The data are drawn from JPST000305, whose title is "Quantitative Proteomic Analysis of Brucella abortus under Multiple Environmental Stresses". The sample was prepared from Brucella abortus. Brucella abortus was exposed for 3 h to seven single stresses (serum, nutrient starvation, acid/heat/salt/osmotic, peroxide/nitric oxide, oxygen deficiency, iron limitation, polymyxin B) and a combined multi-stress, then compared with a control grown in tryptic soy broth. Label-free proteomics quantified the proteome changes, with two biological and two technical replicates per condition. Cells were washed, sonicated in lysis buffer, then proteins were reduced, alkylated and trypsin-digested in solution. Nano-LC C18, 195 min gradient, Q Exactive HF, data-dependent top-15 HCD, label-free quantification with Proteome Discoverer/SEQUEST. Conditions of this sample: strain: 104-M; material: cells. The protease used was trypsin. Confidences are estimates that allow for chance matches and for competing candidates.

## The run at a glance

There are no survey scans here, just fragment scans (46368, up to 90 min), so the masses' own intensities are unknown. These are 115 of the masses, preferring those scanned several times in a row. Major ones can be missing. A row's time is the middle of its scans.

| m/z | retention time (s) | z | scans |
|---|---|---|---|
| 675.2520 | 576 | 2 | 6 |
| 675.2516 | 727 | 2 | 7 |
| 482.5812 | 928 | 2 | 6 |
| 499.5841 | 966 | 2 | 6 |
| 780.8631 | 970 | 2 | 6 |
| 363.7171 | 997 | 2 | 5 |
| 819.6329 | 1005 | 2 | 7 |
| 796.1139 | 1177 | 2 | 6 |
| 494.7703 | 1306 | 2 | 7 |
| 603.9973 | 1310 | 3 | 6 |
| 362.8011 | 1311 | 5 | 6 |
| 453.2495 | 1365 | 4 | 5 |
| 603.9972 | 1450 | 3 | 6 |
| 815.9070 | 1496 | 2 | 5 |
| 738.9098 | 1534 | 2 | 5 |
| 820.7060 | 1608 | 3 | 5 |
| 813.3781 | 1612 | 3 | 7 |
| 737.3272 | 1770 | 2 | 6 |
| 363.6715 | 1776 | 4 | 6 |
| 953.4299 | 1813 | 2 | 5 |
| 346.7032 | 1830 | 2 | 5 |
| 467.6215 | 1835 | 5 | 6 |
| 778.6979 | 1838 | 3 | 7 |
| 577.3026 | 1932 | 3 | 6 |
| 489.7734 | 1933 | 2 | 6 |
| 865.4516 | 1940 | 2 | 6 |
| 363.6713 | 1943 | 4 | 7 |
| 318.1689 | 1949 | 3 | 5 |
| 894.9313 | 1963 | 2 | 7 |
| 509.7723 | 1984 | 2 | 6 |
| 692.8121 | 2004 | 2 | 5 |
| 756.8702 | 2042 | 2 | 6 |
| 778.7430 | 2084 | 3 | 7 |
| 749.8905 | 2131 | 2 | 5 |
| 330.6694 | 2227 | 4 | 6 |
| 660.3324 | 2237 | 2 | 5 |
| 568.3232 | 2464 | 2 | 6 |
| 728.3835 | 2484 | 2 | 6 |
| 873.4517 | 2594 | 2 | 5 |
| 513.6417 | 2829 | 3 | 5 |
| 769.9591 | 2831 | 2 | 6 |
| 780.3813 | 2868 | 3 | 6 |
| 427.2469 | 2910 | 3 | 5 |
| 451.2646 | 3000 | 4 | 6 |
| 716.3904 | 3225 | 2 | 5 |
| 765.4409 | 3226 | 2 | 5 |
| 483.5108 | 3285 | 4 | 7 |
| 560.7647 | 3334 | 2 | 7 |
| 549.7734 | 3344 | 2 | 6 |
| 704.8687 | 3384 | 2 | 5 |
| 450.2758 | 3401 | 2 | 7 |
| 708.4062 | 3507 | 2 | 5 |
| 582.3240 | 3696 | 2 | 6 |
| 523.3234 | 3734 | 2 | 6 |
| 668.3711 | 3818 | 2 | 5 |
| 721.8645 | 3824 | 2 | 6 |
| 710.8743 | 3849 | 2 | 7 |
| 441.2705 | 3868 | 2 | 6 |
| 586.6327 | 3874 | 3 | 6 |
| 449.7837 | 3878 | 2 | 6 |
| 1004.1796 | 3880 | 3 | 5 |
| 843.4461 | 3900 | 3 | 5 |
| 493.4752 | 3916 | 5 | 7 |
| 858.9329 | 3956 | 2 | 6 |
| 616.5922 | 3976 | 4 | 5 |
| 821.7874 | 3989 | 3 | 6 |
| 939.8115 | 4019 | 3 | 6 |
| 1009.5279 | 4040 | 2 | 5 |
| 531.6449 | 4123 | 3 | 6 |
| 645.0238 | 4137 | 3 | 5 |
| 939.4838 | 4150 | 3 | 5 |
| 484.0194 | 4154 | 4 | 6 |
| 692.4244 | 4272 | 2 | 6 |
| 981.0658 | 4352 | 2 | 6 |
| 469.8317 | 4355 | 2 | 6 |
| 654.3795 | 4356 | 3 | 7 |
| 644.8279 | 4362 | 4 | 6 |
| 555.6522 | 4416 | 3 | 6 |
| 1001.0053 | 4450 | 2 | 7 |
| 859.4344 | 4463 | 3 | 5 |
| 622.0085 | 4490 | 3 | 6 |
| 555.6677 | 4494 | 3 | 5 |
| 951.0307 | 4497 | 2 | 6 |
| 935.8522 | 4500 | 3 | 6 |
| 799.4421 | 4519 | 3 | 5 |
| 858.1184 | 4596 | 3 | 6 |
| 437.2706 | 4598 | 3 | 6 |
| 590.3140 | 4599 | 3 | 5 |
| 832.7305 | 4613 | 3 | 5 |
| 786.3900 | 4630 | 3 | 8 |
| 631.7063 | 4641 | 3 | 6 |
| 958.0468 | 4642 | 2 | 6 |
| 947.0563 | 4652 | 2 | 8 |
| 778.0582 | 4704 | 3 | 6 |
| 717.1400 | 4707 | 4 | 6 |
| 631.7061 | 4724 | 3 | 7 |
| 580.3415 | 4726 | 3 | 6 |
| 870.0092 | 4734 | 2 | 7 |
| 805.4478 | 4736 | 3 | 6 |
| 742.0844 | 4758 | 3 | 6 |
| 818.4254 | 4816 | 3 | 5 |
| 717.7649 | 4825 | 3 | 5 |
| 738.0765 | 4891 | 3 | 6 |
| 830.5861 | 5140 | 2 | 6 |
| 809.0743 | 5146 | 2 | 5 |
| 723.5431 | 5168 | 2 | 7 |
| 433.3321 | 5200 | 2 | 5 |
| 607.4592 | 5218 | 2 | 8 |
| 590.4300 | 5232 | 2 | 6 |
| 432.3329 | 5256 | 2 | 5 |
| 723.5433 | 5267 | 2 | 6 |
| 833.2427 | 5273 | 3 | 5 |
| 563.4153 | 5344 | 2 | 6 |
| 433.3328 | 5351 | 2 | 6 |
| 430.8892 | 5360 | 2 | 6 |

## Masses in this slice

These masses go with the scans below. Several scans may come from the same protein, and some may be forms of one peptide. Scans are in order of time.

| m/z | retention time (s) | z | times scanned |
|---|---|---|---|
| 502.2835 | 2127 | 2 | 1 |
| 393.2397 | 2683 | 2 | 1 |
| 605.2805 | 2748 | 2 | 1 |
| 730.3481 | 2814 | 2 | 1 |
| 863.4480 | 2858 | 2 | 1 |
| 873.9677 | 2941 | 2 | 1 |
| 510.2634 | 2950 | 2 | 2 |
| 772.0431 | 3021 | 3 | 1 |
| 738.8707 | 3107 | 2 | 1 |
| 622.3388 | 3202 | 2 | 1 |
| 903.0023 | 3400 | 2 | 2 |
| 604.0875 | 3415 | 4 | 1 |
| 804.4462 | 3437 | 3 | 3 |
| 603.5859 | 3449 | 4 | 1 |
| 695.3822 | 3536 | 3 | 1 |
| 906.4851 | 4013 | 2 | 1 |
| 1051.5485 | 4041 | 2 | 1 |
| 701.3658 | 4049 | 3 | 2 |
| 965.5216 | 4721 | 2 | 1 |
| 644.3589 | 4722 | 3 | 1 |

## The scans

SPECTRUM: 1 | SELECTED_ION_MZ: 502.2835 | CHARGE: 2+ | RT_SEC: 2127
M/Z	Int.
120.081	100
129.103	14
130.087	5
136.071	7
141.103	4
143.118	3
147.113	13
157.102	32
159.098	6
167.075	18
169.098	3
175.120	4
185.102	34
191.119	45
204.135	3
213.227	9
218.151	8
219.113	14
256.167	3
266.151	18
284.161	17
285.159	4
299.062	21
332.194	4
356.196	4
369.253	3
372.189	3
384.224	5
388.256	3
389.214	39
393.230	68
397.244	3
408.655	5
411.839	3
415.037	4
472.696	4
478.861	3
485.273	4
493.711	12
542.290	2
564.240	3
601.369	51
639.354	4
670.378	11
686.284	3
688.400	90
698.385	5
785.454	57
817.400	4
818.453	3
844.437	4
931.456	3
Rank 1: FAPSVIGNAK (confidence 99%)
Source protein: DUF2125 domain-containing protein (BruAb1_1965, Q57AR5)
Marked peaks: 147.113 = y1 +K; 218.151 = y2 +A; 332.194 = y3 +N; 389.214 = y4 +G; 601.369 = y6 +VI; 688.400 = y7 +S; 785.454 = y8 +P; 393.230 = y8^2; 219.113 = b2 +FA; 129.103 = y1-18; 130.087 = y1-17; 372.189 = y4-17; 485.273 = y5-17; 384.224 = y8-18^2; 191.119 = a2; 141.103 = int AP-28; 169.098 = int AP; 266.151 = int PSV-18; 284.161 = int PSV; 285.159 = int IGN; 356.196 = int IGNA; 397.244 = int PSVI; 120.081 = imm(F)

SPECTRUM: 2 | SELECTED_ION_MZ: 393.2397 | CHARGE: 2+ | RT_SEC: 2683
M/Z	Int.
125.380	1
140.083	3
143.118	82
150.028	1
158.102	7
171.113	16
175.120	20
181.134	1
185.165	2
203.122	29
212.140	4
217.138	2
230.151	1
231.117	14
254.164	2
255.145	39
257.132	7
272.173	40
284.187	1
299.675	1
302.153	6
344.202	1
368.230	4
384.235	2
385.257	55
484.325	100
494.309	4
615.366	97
Rank 1: GLMVIPR (confidence 99%)
Source protein: Dihydrodipicolinate synthase family protein (BruAb2_0940, F8WJU9)
Marked peaks: 175.120 = y1 +R; 272.173 = y2 +P; 385.257 = y3 +I; 484.325 = y4 +V; 615.366 = y5 +M; 171.113 = b2 +GL; 302.153 = b3 +M; 254.164 = y2-18; 255.145 = y2-17; 368.230 = y3-17; 299.675 = y5-17^2; 143.118 = a2; 384.235 = parent-18^2; 203.122 = int MV-28; 231.117 = int MV; 344.202 = int LMV

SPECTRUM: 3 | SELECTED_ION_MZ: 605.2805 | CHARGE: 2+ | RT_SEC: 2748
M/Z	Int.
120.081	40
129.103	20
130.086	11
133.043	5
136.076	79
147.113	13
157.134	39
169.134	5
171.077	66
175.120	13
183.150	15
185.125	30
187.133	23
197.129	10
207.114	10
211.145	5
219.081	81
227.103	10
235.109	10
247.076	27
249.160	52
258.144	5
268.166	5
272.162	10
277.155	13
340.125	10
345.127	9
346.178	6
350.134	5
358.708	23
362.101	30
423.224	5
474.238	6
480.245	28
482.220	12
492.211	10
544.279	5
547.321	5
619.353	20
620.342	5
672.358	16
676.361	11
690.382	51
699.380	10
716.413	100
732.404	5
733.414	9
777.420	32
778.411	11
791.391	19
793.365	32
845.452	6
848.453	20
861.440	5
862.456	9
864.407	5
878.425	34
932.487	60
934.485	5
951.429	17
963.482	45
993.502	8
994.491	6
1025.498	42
Rank 1: DMDASPIGFEK (confidence 99%)
Source protein: MTA/SAH nucleosidase family protein (BruAb2_0822, Q577G9)
Marked peaks: 147.113 = y1 +K; 423.224 = y3 +FE; 480.245 = y4 +G; 690.382 = y6 +PI; 777.420 = y7 +S; 848.453 = y8 +A; 963.482 = y9 +D; 247.076 = b2 +DM; 362.101 = b3 +D; 129.103 = y1-18; 130.086 = y1-17; 258.144 = y2-18; 219.081 = a2; 268.166 = int PIG; 544.279 = int PIGFE; 120.081 = imm(F)
Probably co-isolated: YLSEPPLAYR [z=2] - 175.120 = y1; 277.155 = b2; 619.353 = y5; 716.413 = y6; 845.452 = y7; 932.487 = y8

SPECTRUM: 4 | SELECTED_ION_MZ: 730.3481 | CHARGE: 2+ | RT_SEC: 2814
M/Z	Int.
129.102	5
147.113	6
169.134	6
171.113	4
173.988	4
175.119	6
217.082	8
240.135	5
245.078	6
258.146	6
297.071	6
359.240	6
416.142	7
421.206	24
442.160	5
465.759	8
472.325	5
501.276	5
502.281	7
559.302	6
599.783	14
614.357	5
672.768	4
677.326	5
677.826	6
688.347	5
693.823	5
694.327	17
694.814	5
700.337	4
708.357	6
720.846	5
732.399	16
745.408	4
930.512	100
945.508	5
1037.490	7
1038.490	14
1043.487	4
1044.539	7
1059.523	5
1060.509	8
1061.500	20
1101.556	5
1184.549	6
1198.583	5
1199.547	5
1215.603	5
Rank 1: DENGNPTMEIAIR (confidence 99%)
Source protein: DUF2125 domain-containing protein (BruAb1_1965, Q57AR5)
Marked peaks: 175.119 = y1 +R; 359.240 = y3 +AI; 472.325 = y4 +I; 732.399 = y6 +ME; 930.512 = y8 +PT; 465.759 = y8^2; 1044.539 = y9 +N; 1101.556 = y10 +G; 1215.603 = y11 +N; 245.078 = b2 +DE; 416.142 = b4 +NG; 1198.583 = y11-17; 217.082 = a2

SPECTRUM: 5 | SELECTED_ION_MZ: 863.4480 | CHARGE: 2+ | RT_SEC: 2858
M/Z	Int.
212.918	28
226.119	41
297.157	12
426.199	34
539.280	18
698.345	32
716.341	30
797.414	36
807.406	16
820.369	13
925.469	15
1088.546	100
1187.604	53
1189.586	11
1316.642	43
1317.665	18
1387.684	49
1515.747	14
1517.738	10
Rank 1: LPQAEVYQVSSVSYR (confidence 99%)
Source protein: MTA/SAH nucleosidase family protein (BruAb2_0822, Q577G9)
Marked peaks: 698.345 = y6; 797.414 = y7 +V; 925.469 = y8 +Q; 1088.546 = y9 +Y; 1187.604 = y10 +V; 1316.642 = y11 +E; 1387.684 = y12 +A; 1515.747 = y13 +Q; 539.280 = b5; 226.119 = int PQ; 297.157 = int PQA; 426.199 = int PQAE

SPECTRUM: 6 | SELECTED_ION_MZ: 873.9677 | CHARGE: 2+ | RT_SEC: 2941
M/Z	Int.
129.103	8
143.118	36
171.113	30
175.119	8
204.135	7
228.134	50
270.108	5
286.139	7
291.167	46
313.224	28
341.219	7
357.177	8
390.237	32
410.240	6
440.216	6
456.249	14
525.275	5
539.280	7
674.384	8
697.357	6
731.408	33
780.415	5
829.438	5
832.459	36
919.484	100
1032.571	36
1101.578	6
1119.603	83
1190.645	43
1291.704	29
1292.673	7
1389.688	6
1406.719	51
Rank 1: VAGIDTASLSTGGNIVSGK (confidence 99%)
Source protein: MTA/SAH nucleosidase family protein (BruAb2_0822, Q577G9)
Marked peaks: 204.135 = y2 +GK; 291.167 = y3 +S; 390.237 = y4 +V; 674.384 = y7 +GNI; 731.408 = y8 +G; 832.459 = y9 +T; 919.484 = y10 +S; 1032.571 = y11 +L; 1119.603 = y12 +S; 1190.645 = y13 +A; 1291.704 = y14 +T; 1406.719 = y15 +D; 171.113 = b2 +VA; 228.134 = b3 +G; 341.219 = b4 +I; 456.249 = b5 +D; 129.103 = y1-18; 1389.688 = y15-17; 539.280 = b6-18; 697.357 = b8-18; 143.118 = a2; 313.224 = a4; 286.139 = int GID; 357.177 = int AGID

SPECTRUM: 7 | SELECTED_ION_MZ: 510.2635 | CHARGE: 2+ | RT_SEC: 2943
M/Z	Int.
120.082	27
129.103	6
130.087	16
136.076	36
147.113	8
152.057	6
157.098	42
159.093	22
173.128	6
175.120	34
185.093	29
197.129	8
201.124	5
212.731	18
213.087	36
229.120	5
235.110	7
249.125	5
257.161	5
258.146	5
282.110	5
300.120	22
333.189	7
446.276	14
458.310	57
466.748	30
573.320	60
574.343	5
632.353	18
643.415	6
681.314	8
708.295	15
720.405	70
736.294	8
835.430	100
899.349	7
Rank 1: SPDFDALVR (confidence 99%)
Source protein: Dihydrodipicolinate synthase family protein (BruAb2_0940, F8WJU9)
Marked peaks: 175.120 = y1 +R; 458.310 = y4 +ALV; 720.405 = y6 +FD; 835.430 = y7 +D; 466.748 = y8^2 +P; 185.093 = b2 +SP; 300.120 = b3 +D; 257.161 = y2-17; 282.110 = b3-18; 157.098 = a2; 213.087 = int PD; 120.082 = imm(F)

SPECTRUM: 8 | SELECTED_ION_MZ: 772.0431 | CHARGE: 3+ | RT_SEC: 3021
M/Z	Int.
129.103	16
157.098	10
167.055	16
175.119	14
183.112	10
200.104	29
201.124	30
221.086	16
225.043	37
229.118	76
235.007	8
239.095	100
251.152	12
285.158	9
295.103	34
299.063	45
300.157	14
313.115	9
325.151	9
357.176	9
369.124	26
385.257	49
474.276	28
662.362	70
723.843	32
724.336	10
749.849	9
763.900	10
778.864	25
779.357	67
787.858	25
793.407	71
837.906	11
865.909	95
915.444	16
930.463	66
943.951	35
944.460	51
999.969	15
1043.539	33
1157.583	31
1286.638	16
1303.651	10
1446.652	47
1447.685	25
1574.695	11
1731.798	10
Rank 1: LDAQGVGVQC(+57.02)ENLHMGGYPLR (confidence 99%)
Source protein: DUF2125 domain-containing protein (BruAb1_1965, Q57AR5)
Marked peaks: 175.119 = y1 +R; 385.257 = y3 +PL; 662.362 = y6 +GGY; 793.407 = y7 +M; 930.463 = y8 +H; 1043.539 = y9 +L; 1157.583 = y10 +N; 1286.638 = y11 +E; 1446.652 = y12 +C(+57.02); 723.843 = y12^2; 1574.695 = y13 +Q; 787.858 = y13^2; 865.909 = y15^2 +GV; 915.444 = y16^2 +V; 943.951 = y17^2 +G; 229.118 = b2 +LD; 300.157 = b3 +A; 778.864 = y13-18^2; 779.357 = y13-17^2; 201.124 = a2; 129.103 = int GV-28; 157.098 = int GV; 200.104 = int AQ; 251.152 = int LH; 285.158 = int QGV; 357.176 = int ENL; 944.460 = y17^2+i

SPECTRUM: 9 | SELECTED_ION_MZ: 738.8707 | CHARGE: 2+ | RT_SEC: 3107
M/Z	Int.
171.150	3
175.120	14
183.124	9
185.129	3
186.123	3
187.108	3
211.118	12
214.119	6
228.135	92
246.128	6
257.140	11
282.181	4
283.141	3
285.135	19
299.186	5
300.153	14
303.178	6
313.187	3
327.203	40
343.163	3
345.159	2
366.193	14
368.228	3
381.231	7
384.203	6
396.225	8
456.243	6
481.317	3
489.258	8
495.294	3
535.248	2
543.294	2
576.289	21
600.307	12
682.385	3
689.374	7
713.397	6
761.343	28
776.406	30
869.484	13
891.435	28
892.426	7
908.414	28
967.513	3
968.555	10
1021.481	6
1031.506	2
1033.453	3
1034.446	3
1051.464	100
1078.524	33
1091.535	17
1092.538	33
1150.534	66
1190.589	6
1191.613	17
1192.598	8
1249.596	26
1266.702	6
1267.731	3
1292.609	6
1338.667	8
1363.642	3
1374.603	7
Rank 1: INVVC(+57.02)DSISWQR (confidence 99%)
Source protein: DUF2125 domain-containing protein (BruAb1_1965, Q57AR5)
Marked peaks: 175.120 = y1 +R; 303.178 = y2 +Q; 489.258 = y3 +W; 576.289 = y4 +S; 689.374 = y5 +I; 776.406 = y6 +S; 891.435 = y7 +D; 1051.464 = y8 +C(+57.02); 1150.534 = y9 +V; 1249.596 = y10 +V; 1363.642 = y11 +N; 228.135 = b2 +IN; 327.203 = b3 +V; 1033.453 = y8-18; 1034.446 = y8-17; 186.123 = int NV-28; 214.119 = int NV; 313.187 = int NVV

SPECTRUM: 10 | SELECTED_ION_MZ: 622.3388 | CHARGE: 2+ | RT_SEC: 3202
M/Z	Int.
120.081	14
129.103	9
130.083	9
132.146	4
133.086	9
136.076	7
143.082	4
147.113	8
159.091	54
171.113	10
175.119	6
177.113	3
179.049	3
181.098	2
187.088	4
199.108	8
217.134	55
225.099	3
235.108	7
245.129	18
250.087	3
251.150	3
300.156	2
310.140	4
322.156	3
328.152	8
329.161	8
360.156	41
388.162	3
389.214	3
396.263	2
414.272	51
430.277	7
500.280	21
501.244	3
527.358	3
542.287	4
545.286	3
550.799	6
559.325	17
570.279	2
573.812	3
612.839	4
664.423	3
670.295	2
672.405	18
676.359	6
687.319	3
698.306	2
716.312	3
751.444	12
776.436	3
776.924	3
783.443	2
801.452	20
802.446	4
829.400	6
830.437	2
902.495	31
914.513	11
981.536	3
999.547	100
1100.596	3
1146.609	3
Rank 1: PFPTEIEIAAR (confidence 99%)
Source protein: DUF2125 domain-containing protein (BruAb1_1965, Q57AR5)
Marked peaks: 175.119 = y1 +R; 430.277 = y4 +IAA; 559.325 = y5 +E; 672.405 = y6 +I; 801.452 = y7 +E; 902.495 = y8 +T; 999.547 = y9 +P; 500.280 = y9^2; 1146.609 = y10 +F; 573.812 = y10^2; 245.129 = b2 +PF; 783.443 = y7-18; 981.536 = y9-18; 217.134 = a2; 143.082 = int AA; 171.113 = int PT-28; 181.098 = int PT-18; 199.108 = int PT; 310.140 = int PTE-18; 328.152 = int PTE; 570.279 = int PTEIE; 120.081 = imm(F)

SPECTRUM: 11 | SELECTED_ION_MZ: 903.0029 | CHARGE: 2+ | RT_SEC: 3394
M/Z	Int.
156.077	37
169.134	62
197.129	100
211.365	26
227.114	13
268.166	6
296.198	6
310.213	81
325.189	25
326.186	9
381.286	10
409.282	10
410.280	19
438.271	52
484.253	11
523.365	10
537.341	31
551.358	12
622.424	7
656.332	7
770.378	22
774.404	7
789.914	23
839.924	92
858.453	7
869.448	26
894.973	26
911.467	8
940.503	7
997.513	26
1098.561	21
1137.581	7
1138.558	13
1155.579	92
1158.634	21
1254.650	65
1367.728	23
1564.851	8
Rank 1: AGIPVIVGTGAVNTASAVAH (confidence 99%)
Source protein: Dihydrodipicolinate synthase family protein (BruAb2_0940, F8WJU9)
Marked peaks: 156.077 = y1 +H; 227.114 = y2 +A; 326.186 = y3 +V; 484.253 = y5 +SA; 656.332 = y7 +TA; 770.378 = y8 +N; 869.448 = y9 +V; 997.513 = y11 +GA; 1098.561 = y12 +T; 1155.579 = y13 +G; 1254.650 = y14 +V; 1367.728 = y15 +I; 438.271 = b5; 551.358 = b6 +I; 1137.581 = y13-18; 1138.558 = y13-17; 410.280 = a5; 523.365 = a6; 169.134 = int PV-28; 197.129 = int PV; 268.166 = int GIP; 310.213 = int IPV; 409.282 = int PVIV

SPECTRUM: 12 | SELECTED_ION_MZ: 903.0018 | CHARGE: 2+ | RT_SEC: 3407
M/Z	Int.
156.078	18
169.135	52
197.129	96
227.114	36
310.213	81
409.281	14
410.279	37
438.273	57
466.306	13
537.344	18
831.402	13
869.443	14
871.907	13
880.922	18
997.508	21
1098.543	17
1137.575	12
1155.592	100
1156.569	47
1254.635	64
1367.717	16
The same precursor as scan 11 and at about the same time. The peaks in common include that scan's y1, y2, y9, y11, y12, y13, y14 and y15.
Rank 1: AGIPVIVGTGAVNTASAVAH (confidence 90%)
Source protein: Dihydrodipicolinate synthase family protein (BruAb2_0940, F8WJU9)
Marked peaks: 156.078 = y1 +H; 227.114 = y2 +A; 869.443 = y9; 997.508 = y11 +GA; 1098.543 = y12 +T; 1155.592 = y13 +G; 1254.635 = y14 +V; 1367.717 = y15 +I; 438.273 = b5; 1137.575 = y13-18; 410.279 = a5; 169.135 = int PV-28; 197.129 = int PV; 310.213 = int IPV; 409.281 = int PVIV; 466.306 = int PVIVG

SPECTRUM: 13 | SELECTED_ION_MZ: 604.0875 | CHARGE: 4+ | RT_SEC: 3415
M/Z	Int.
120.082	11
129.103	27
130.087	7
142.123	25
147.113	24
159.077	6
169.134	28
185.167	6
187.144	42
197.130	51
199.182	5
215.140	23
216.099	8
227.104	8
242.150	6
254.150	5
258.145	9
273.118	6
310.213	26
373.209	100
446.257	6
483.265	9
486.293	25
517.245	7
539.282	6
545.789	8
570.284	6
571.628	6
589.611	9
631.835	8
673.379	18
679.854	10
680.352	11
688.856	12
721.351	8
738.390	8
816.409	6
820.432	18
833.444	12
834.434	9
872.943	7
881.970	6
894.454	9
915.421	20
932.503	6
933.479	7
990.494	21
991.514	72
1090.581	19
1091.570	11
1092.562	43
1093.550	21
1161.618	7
Rank 1: AGIPVIVGTGAVNTASAVAHAAHAQK picked at isotope +2 (confidence 90%)
Source protein: Dihydrodipicolinate synthase family protein (BruAb2_0940, F8WJU9)
Marked peaks: 147.113 = y1 +K; 483.265 = y4 +HAQ; 833.444 = y8; 932.503 = y9 +V; 1090.581 = y11 +SA; 545.789 = y11^2; 1161.618 = y12 +A; 631.835 = y13^2 +T; 688.856 = y14^2 +N; 738.390 = y15^2 +V; 242.150 = b3 +AGI; 129.103 = y1-18; 130.087 = y1-17; 258.145 = y2-17; 816.409 = y8-17; 679.854 = y14-18^2; 680.352 = y14-17^2; 872.943 = y19-17^2

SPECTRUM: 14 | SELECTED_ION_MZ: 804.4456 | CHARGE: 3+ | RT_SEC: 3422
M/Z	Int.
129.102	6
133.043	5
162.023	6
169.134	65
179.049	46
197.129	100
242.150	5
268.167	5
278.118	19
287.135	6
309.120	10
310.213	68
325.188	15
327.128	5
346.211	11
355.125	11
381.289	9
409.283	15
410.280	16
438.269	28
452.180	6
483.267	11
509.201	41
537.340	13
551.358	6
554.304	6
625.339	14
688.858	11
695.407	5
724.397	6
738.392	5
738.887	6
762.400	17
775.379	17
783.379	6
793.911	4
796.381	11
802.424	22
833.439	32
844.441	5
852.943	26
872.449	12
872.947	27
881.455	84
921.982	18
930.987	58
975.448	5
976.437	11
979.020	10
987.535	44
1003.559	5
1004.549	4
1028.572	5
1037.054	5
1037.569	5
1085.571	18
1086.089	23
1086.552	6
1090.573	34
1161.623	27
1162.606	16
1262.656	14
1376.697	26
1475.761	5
Against scan 11, this peptide measures about 606.32 Da heavier. Shared peaks include that scan's b5 and b6. Shifted by that mass: that scan's y1 to 762.400 (y7 here), y2 to 833.439 (y8 here), y5 to 1090.573 (y11 here), y7 to 1262.656 (y13 here), y8 to 1376.697 (y14 here).
Rank 1: AGIPVIVGTGAVNTASAVAHAAHAQK (confidence 99%)
Source protein: Dihydrodipicolinate synthase family protein (BruAb2_0940, F8WJU9)
Marked peaks: 346.211 = y3 +AQK; 483.267 = y4 +H; 554.304 = y5 +A; 625.339 = y6 +A; 762.400 = y7 +H; 833.439 = y8 +A; 1003.559 = y10 +AV; 1090.573 = y11 +S; 1161.623 = y12 +A; 1262.656 = y13 +T; 1376.697 = y14 +N; 688.858 = y14^2; 1475.761 = y15 +V; 738.392 = y15^2; 802.424 = y17^2 +GA; 852.943 = y18^2 +T; 881.455 = y19^2 +G; 930.987 = y20^2 +V; 987.535 = y21^2 +I; 1037.054 = y22^2 +V; 1085.571 = y23^2 +P; 242.150 = b3 +AGI; 438.269 = b5 +PV; 551.358 = b6 +I; 129.102 = y1-18; 793.911 = y17-17^2; 844.441 = y18-17^2; 872.449 = y19-18^2; 872.947 = y19-17^2; 921.982 = y20-18^2; 979.020 = y21-17^2; 169.134 = int PV-28; 197.129 = int PV; 268.167 = int GIP; 287.135 = int NTA; 310.213 = int IPV; 409.283 = int PVIV

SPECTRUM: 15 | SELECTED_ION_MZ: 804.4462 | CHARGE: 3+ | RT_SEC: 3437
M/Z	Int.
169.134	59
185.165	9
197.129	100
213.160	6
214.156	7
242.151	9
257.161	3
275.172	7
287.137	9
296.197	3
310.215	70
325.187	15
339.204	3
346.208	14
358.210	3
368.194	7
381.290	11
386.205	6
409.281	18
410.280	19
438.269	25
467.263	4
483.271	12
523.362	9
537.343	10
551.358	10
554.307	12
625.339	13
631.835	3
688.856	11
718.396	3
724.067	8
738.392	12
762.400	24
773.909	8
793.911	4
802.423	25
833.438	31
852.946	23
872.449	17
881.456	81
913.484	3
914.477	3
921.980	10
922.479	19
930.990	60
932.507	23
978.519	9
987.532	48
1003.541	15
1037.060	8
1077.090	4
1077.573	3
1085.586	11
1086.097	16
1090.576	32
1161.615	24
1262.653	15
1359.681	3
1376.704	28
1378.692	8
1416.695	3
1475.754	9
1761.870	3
Same precursor as scan 14 and at about the same time. The peaks in common include that scan's y15^2, y17^2, y18^2, y19^2, y20^2, y21^2, y22^2 and y23^2.
Rank 1: AGIPVIVGTGAVNTASAVAHAAHAQK (confidence 99%)
Source protein: Dihydrodipicolinate synthase family protein (BruAb2_0940, F8WJU9)
Marked peaks: 275.172 = y2 +QK; 346.208 = y3 +A; 483.271 = y4 +H; 554.307 = y5 +A; 625.339 = y6 +A; 762.400 = y7 +H; 833.438 = y8 +A; 932.507 = y9 +V; 1003.541 = y10 +A; 1090.576 = y11 +S; 1161.615 = y12 +A; 1262.653 = y13 +T; 631.835 = y13^2; 1376.704 = y14 +N; 688.856 = y14^2; 1475.754 = y15 +V; 738.392 = y15^2; 773.909 = y16^2 +A; 802.423 = y17^2 +G; 852.946 = y18^2 +T; 881.456 = y19^2 +G; 930.990 = y20^2 +V; 987.532 = y21^2 +I; 1037.060 = y22^2 +V; 1085.586 = y23^2 +P; 724.067 = y23^3; 242.151 = b3 +AGI; 339.204 = b4 +P; 438.269 = b5 +V; 551.358 = b6 +I; 257.161 = y2-18; 1359.681 = y14-17; 793.911 = y17-17^2; 872.449 = y19-18^2; 921.980 = y20-18^2; 922.479 = y20-17^2; 978.519 = y21-18^2; 1077.090 = y23-17^2; 214.156 = a3; 410.280 = a5; 523.362 = a6; 169.134 = int PV-28; 185.165 = int VI-28; 197.129 = int PV; 213.160 = int VI; 287.137 = int NTA; 310.215 = int IPV; 386.205 = int AVNT; 409.281 = int PVIV; 1086.097 = y23^2+i

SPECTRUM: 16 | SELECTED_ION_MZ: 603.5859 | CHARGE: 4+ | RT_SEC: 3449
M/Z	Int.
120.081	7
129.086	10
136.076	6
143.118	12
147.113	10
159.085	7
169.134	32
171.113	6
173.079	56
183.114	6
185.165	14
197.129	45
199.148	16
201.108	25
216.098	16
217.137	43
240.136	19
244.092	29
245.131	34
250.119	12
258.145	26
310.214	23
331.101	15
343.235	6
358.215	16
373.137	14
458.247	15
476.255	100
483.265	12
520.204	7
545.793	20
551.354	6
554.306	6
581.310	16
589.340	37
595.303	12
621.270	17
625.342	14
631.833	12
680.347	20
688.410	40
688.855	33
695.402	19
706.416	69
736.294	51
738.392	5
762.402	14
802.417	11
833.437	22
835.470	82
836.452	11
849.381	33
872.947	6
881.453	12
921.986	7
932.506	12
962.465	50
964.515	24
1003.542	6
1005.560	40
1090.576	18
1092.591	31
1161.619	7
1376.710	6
Same neutral mass as scan 14, at another charge and at about the same time. Recurring here: that scan's y10, y11, y12, y14, y14^2, y15^2, y17^2 and y19^2.
Rank 1: AGIPVIVGTGAVNTASAVAHAAHAQK (confidence 99%)
Source protein: Dihydrodipicolinate synthase family protein (BruAb2_0940, F8WJU9)
Marked peaks: 147.113 = y1 +K; 483.265 = y4 +HAQ; 554.306 = y5 +A; 625.342 = y6 +A; 762.402 = y7 +H; 833.437 = y8 +A; 932.506 = y9 +V; 1003.542 = y10 +A; 1090.576 = y11 +S; 545.793 = y11^2; 1161.619 = y12 +A; 581.310 = y12^2; 631.833 = y13^2 +T; 1376.710 = y14 +N; 688.855 = y14^2; 738.392 = y15^2 +V; 802.417 = y17^2 +GA; 881.453 = y19^2 +GT; 551.354 = b6; 258.145 = y2-17; 458.247 = y9-17^2; 680.347 = y14-17^2; 872.947 = y19-17^2; 921.986 = y20-18^2; 216.098 = int GTG; 310.214 = int IPV

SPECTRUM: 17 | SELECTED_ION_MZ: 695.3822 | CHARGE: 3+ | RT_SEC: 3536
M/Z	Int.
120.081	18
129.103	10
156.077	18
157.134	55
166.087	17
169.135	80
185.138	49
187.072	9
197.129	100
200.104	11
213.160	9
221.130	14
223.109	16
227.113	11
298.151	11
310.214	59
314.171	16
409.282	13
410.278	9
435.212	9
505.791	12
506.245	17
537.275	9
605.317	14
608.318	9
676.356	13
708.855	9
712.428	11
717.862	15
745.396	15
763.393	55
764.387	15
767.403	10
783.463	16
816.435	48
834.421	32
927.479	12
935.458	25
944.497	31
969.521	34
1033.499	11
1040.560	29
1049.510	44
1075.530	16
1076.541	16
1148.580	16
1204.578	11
Relative to scan 11, the neutral mass is about 279.13 Da heavier. Shared peaks include scan 11's y1 and y2. Moved by the same mass: that scan's y3 to 605.317 (y6 here), y5 to 763.393 (y8 here), y7 to 935.458 (y10 here), y8 to 1049.510 (y11 here), y9 to 1148.580 (y12 here).
Rank 1: AGIPVIVGTGAVNTASAVAHAAH (confidence 99%)
Source protein: Dihydrodipicolinate synthase family protein (BruAb2_0940, F8WJU9)
Marked peaks: 156.077 = y1 +H; 227.113 = y2 +A; 298.151 = y3 +A; 435.212 = y4 +H; 506.245 = y5 +A; 605.317 = y6 +V; 676.356 = y7 +A; 763.393 = y8 +S; 834.421 = y9 +A; 935.458 = y10 +T; 1049.510 = y11 +N; 1148.580 = y12 +V; 717.862 = y16^2; 767.403 = y17^2 +V; 708.855 = y16-18^2; 969.521 = y21-18^2; 310.214 = int IPV; 409.282 = int PVIV

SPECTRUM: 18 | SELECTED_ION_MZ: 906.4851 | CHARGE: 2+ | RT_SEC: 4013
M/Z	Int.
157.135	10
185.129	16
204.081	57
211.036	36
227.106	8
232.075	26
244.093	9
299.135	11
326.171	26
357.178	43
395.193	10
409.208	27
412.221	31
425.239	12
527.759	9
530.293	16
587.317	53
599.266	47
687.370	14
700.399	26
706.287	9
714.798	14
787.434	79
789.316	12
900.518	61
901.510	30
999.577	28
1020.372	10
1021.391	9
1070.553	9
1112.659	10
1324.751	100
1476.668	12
Rank 1: LAGDMPDLVISLGPAGSAK (confidence 99%)
Source protein: MTA/SAH nucleosidase family protein (BruAb2_0822, Q577G9)
Marked peaks: 530.293 = y6; 587.317 = y7 +G; 700.399 = y8 +L; 787.434 = y9 +S; 900.518 = y10 +I; 999.577 = y11 +V; 1324.751 = y14 +PDL; 185.129 = b2 +LA; 357.178 = b4 +GD; 157.135 = a2; 244.093 = int AGD; 326.171 = int PDL; 425.239 = int PDLV

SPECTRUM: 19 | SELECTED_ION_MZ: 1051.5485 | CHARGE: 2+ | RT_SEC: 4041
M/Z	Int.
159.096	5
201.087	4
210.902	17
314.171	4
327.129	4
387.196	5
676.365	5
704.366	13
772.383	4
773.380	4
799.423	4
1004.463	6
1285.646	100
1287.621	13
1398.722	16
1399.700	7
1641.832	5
Rank 1: AEIFSGVIPALMTPC(+57.02)KPDR (confidence 90%)
Source protein: Dihydrodipicolinate synthase family protein (BruAb2_0940, F8WJU9)
Marked peaks: 387.196 = y3 +PDR; 772.383 = y6 +PC(+57.02)K; 1004.463 = y8 +MT; 1285.646 = y11 +PAL; 1398.722 = y12 +I; 1641.832 = y15 +SGV; 201.087 = b2 +AE; 314.171 = b3 +I; 704.366 = b7; 799.423 = b8-18; 676.365 = a7

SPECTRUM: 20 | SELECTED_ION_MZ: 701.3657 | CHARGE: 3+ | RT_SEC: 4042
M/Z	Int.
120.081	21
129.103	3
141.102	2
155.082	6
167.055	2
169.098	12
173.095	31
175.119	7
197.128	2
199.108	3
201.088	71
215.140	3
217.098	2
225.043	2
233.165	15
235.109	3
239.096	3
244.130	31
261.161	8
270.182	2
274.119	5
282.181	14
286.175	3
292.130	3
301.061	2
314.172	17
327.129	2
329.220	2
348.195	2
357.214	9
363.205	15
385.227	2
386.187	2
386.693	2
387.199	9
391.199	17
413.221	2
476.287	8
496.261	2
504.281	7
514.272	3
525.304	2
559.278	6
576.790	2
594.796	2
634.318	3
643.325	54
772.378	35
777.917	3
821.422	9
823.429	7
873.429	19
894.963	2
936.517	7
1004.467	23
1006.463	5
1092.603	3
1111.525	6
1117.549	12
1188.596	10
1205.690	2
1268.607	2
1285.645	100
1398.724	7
Same neutral mass as scan 19, in a different charge state and at about the same time. Shared peaks include that scan's b2, b3, y3, y6, y8, y11 and y12.
Rank 1: AEIFSGVIPALMTPC(+57.02)KPDR (confidence 99%)
Source protein: Dihydrodipicolinate synthase family protein (BruAb2_0940, F8WJU9)
Marked peaks: 175.119 = y1 +R; 387.199 = y3 +PD; 772.378 = y6 +PC(+57.02)K; 386.693 = y6^2; 873.429 = y7 +T; 1004.467 = y8 +M; 1117.549 = y9 +L; 559.278 = y9^2; 1188.596 = y10 +A; 594.796 = y10^2; 1285.645 = y11 +P; 643.325 = y11^2; 1398.724 = y12 +I; 777.917 = y14^2 +GV; 821.422 = y15^2 +S; 894.963 = y16^2 +F; 201.088 = b2 +AE; 314.172 = b3 +I; 1268.607 = y11-17; 634.318 = y11-18^2; 173.095 = a2; 286.175 = a3; 141.102 = int PA-28; 169.098 = int PA; 199.108 = int TP; 217.098 = int FS-18; 233.165 = int IF-28; 235.109 = int FS; 244.130 = int SGV; 261.161 = int IF; 270.182 = int GVI; 274.119 = int FSG-18; 282.181 = int IPA; 292.130 = int FSG; 348.195 = int IFS; 357.214 = int SGVI; 386.187 = int PC(+57.02)K; 391.199 = int FSGV; 413.221 = int PALM; 514.272 = int PALMT; 120.081 = imm(F)

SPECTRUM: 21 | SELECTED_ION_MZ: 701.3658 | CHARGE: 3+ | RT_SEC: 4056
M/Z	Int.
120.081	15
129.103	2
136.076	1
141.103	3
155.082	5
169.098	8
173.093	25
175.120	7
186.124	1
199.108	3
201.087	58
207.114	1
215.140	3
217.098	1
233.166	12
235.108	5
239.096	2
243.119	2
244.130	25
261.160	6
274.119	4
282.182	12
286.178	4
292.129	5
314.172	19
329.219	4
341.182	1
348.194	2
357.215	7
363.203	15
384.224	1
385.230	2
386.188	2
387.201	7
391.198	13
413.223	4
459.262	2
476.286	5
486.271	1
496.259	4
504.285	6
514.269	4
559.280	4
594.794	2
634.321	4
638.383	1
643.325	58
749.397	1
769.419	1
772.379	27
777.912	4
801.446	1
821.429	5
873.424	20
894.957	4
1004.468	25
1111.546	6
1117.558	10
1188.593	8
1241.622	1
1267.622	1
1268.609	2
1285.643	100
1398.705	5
Same precursor as scan 20 and at about the same time. Shared peaks include scan 20's y9^2, y10, y10^2, y11, y11^2, y14^2, y15^2 and y16^2.
Rank 1: AEIFSGVIPALMTPC(+57.02)KPDR (confidence 99%)
Source protein: Dihydrodipicolinate synthase family protein (BruAb2_0940, F8WJU9)
Marked peaks: 175.120 = y1 +R; 387.201 = y3 +PD; 772.379 = y6 +PC(+57.02)K; 873.424 = y7 +T; 1004.468 = y8 +M; 1117.558 = y9 +L; 559.280 = y9^2; 1188.593 = y10 +A; 594.794 = y10^2; 1285.643 = y11 +P; 643.325 = y11^2; 749.397 = y13^2 +VI; 777.912 = y14^2 +G; 821.429 = y15^2 +S; 894.957 = y16^2 +F; 201.087 = b2 +AE; 314.172 = b3 +I; 1267.622 = y11-18; 1268.609 = y11-17; 634.321 = y11-18^2; 173.093 = a2; 286.178 = a3; 141.103 = int PA-28; 169.098 = int PA; 199.108 = int TP; 207.114 = int FS-28; 217.098 = int FS-18; 233.166 = int IF-28; 235.108 = int FS; 244.130 = int SGV; 261.160 = int IF; 274.119 = int FSG-18; 282.182 = int IPA; 292.129 = int FSG; 341.182 = int KPD; 348.194 = int IFS; 357.215 = int SGVI; 386.188 = int PC(+57.02)K; 391.198 = int FSGV; 413.223 = int PALM; 514.269 = int PALMT; 120.081 = imm(F)

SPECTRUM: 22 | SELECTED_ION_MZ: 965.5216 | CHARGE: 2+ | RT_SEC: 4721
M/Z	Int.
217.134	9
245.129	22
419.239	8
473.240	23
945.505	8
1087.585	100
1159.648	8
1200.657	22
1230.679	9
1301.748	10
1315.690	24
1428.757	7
Rank 1: GVTPFLDLPETVELPFR (confidence 90%)
Source protein: MTA/SAH nucleosidase family protein (BruAb2_0822, Q577G9)
Marked peaks: 419.239 = y3 +PFR; 1087.585 = y9; 1200.657 = y10 +L; 1315.690 = y11 +D; 1428.757 = y12 +L; 217.134 = int PF-28; 245.129 = int PF; 473.240 = int PFLD

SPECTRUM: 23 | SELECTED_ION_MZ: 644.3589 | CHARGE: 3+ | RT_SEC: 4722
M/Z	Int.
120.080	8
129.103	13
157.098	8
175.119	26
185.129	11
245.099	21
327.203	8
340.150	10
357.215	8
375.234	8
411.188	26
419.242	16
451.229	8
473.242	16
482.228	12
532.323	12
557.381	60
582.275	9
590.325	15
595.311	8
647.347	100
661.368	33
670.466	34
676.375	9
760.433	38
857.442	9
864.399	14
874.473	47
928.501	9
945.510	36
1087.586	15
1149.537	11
Rank 1: GVTPFLDLPETVELPFR picked at isotope +1 (confidence 90%)
Source protein: MTA/SAH nucleosidase family protein (BruAb2_0822, Q577G9)
Marked peaks: 175.119 = y1 +R; 419.242 = y3 +PF; 532.323 = y4 +L; 661.368 = y5 +E; 760.433 = y6 +V; 1087.586 = y9 +PET; 157.098 = b2 +GV; 928.501 = y16-17^2; 129.103 = a2; 473.242 = int PFLD; 120.080 = imm(F)

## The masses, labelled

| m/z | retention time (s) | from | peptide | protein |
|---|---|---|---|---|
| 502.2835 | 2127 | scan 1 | FAPSVIGNAK | DUF2125 domain-containing protein (Q57AR5) |
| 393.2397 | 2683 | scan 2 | GLMVIPR | Dihydrodipicolinate synthase family protein (F8WJU9) |
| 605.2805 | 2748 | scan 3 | DMDASPIGFEK | MTA/SAH nucleosidase family protein (Q577G9) |
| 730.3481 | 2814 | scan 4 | DENGNPTMEIAIR | DUF2125 domain-containing protein (Q57AR5) |
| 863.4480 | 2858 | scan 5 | LPQAEVYQVSSVSYR | MTA/SAH nucleosidase family protein (Q577G9) |
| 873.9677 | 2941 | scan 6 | VAGIDTASLSTGGNIVSGK | MTA/SAH nucleosidase family protein (Q577G9) |
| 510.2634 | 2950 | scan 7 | SPDFDALVR | Dihydrodipicolinate synthase family protein (F8WJU9) |
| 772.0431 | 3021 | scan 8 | LDAQGVGVQC(+57.02)ENLHMGGYPLR | DUF2125 domain-containing protein (Q57AR5) |
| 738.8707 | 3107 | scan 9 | INVVC(+57.02)DSISWQR | DUF2125 domain-containing protein (Q57AR5) |
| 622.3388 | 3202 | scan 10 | PFPTEIEIAAR | DUF2125 domain-containing protein (Q57AR5) |
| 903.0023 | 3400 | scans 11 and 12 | AGIPVIVGTGAVNTASAVAH | Dihydrodipicolinate synthase family protein (F8WJU9) |
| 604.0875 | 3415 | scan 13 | AGIPVIVGTGAVNTASAVAHAAHAQK picked at isotope +2 | Dihydrodipicolinate synthase family protein (F8WJU9) |
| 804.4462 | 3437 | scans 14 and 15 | AGIPVIVGTGAVNTASAVAHAAHAQK | Dihydrodipicolinate synthase family protein (F8WJU9) |
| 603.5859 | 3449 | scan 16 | AGIPVIVGTGAVNTASAVAHAAHAQK | Dihydrodipicolinate synthase family protein (F8WJU9) |
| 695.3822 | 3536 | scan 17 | AGIPVIVGTGAVNTASAVAHAAH | Dihydrodipicolinate synthase family protein (F8WJU9) |
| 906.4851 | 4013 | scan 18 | LAGDMPDLVISLGPAGSAK | MTA/SAH nucleosidase family protein (Q577G9) |
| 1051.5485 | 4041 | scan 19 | AEIFSGVIPALMTPC(+57.02)KPDR | Dihydrodipicolinate synthase family protein (F8WJU9) |
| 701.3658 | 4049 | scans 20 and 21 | AEIFSGVIPALMTPC(+57.02)KPDR | Dihydrodipicolinate synthase family protein (F8WJU9) |
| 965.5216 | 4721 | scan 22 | GVTPFLDLPETVELPFR | MTA/SAH nucleosidase family protein (Q577G9) |
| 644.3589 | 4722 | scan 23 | GVTPFLDLPETVELPFR picked at isotope +1 | MTA/SAH nucleosidase family protein (Q577G9) |

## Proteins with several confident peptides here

- Scans 1, 4, 8, 9 and 10: 5 peptides of DUF2125 domain-containing protein (BruAb1_1965, Q57AR5). These scans cover residues 51-83, 141-151, 195-204 and 310-322 of its 339 residues.
- Scans 2, 7, 11, 12, 13, 14, 15, 16, 17, 19, 20 and 21: 6 peptides of Dihydrodipicolinate synthase family protein (BruAb2_0940, F8WJU9). These scans cover residues 3-30, 70-95 and 100-106 of its 320 residues.
- Scans 3, 5, 6, 18, 22 and 23: 5 peptides of MTA/SAH nucleosidase family protein (BruAb2_0822, Q577G9). These scans cover residues 53-133 of its 210 residues.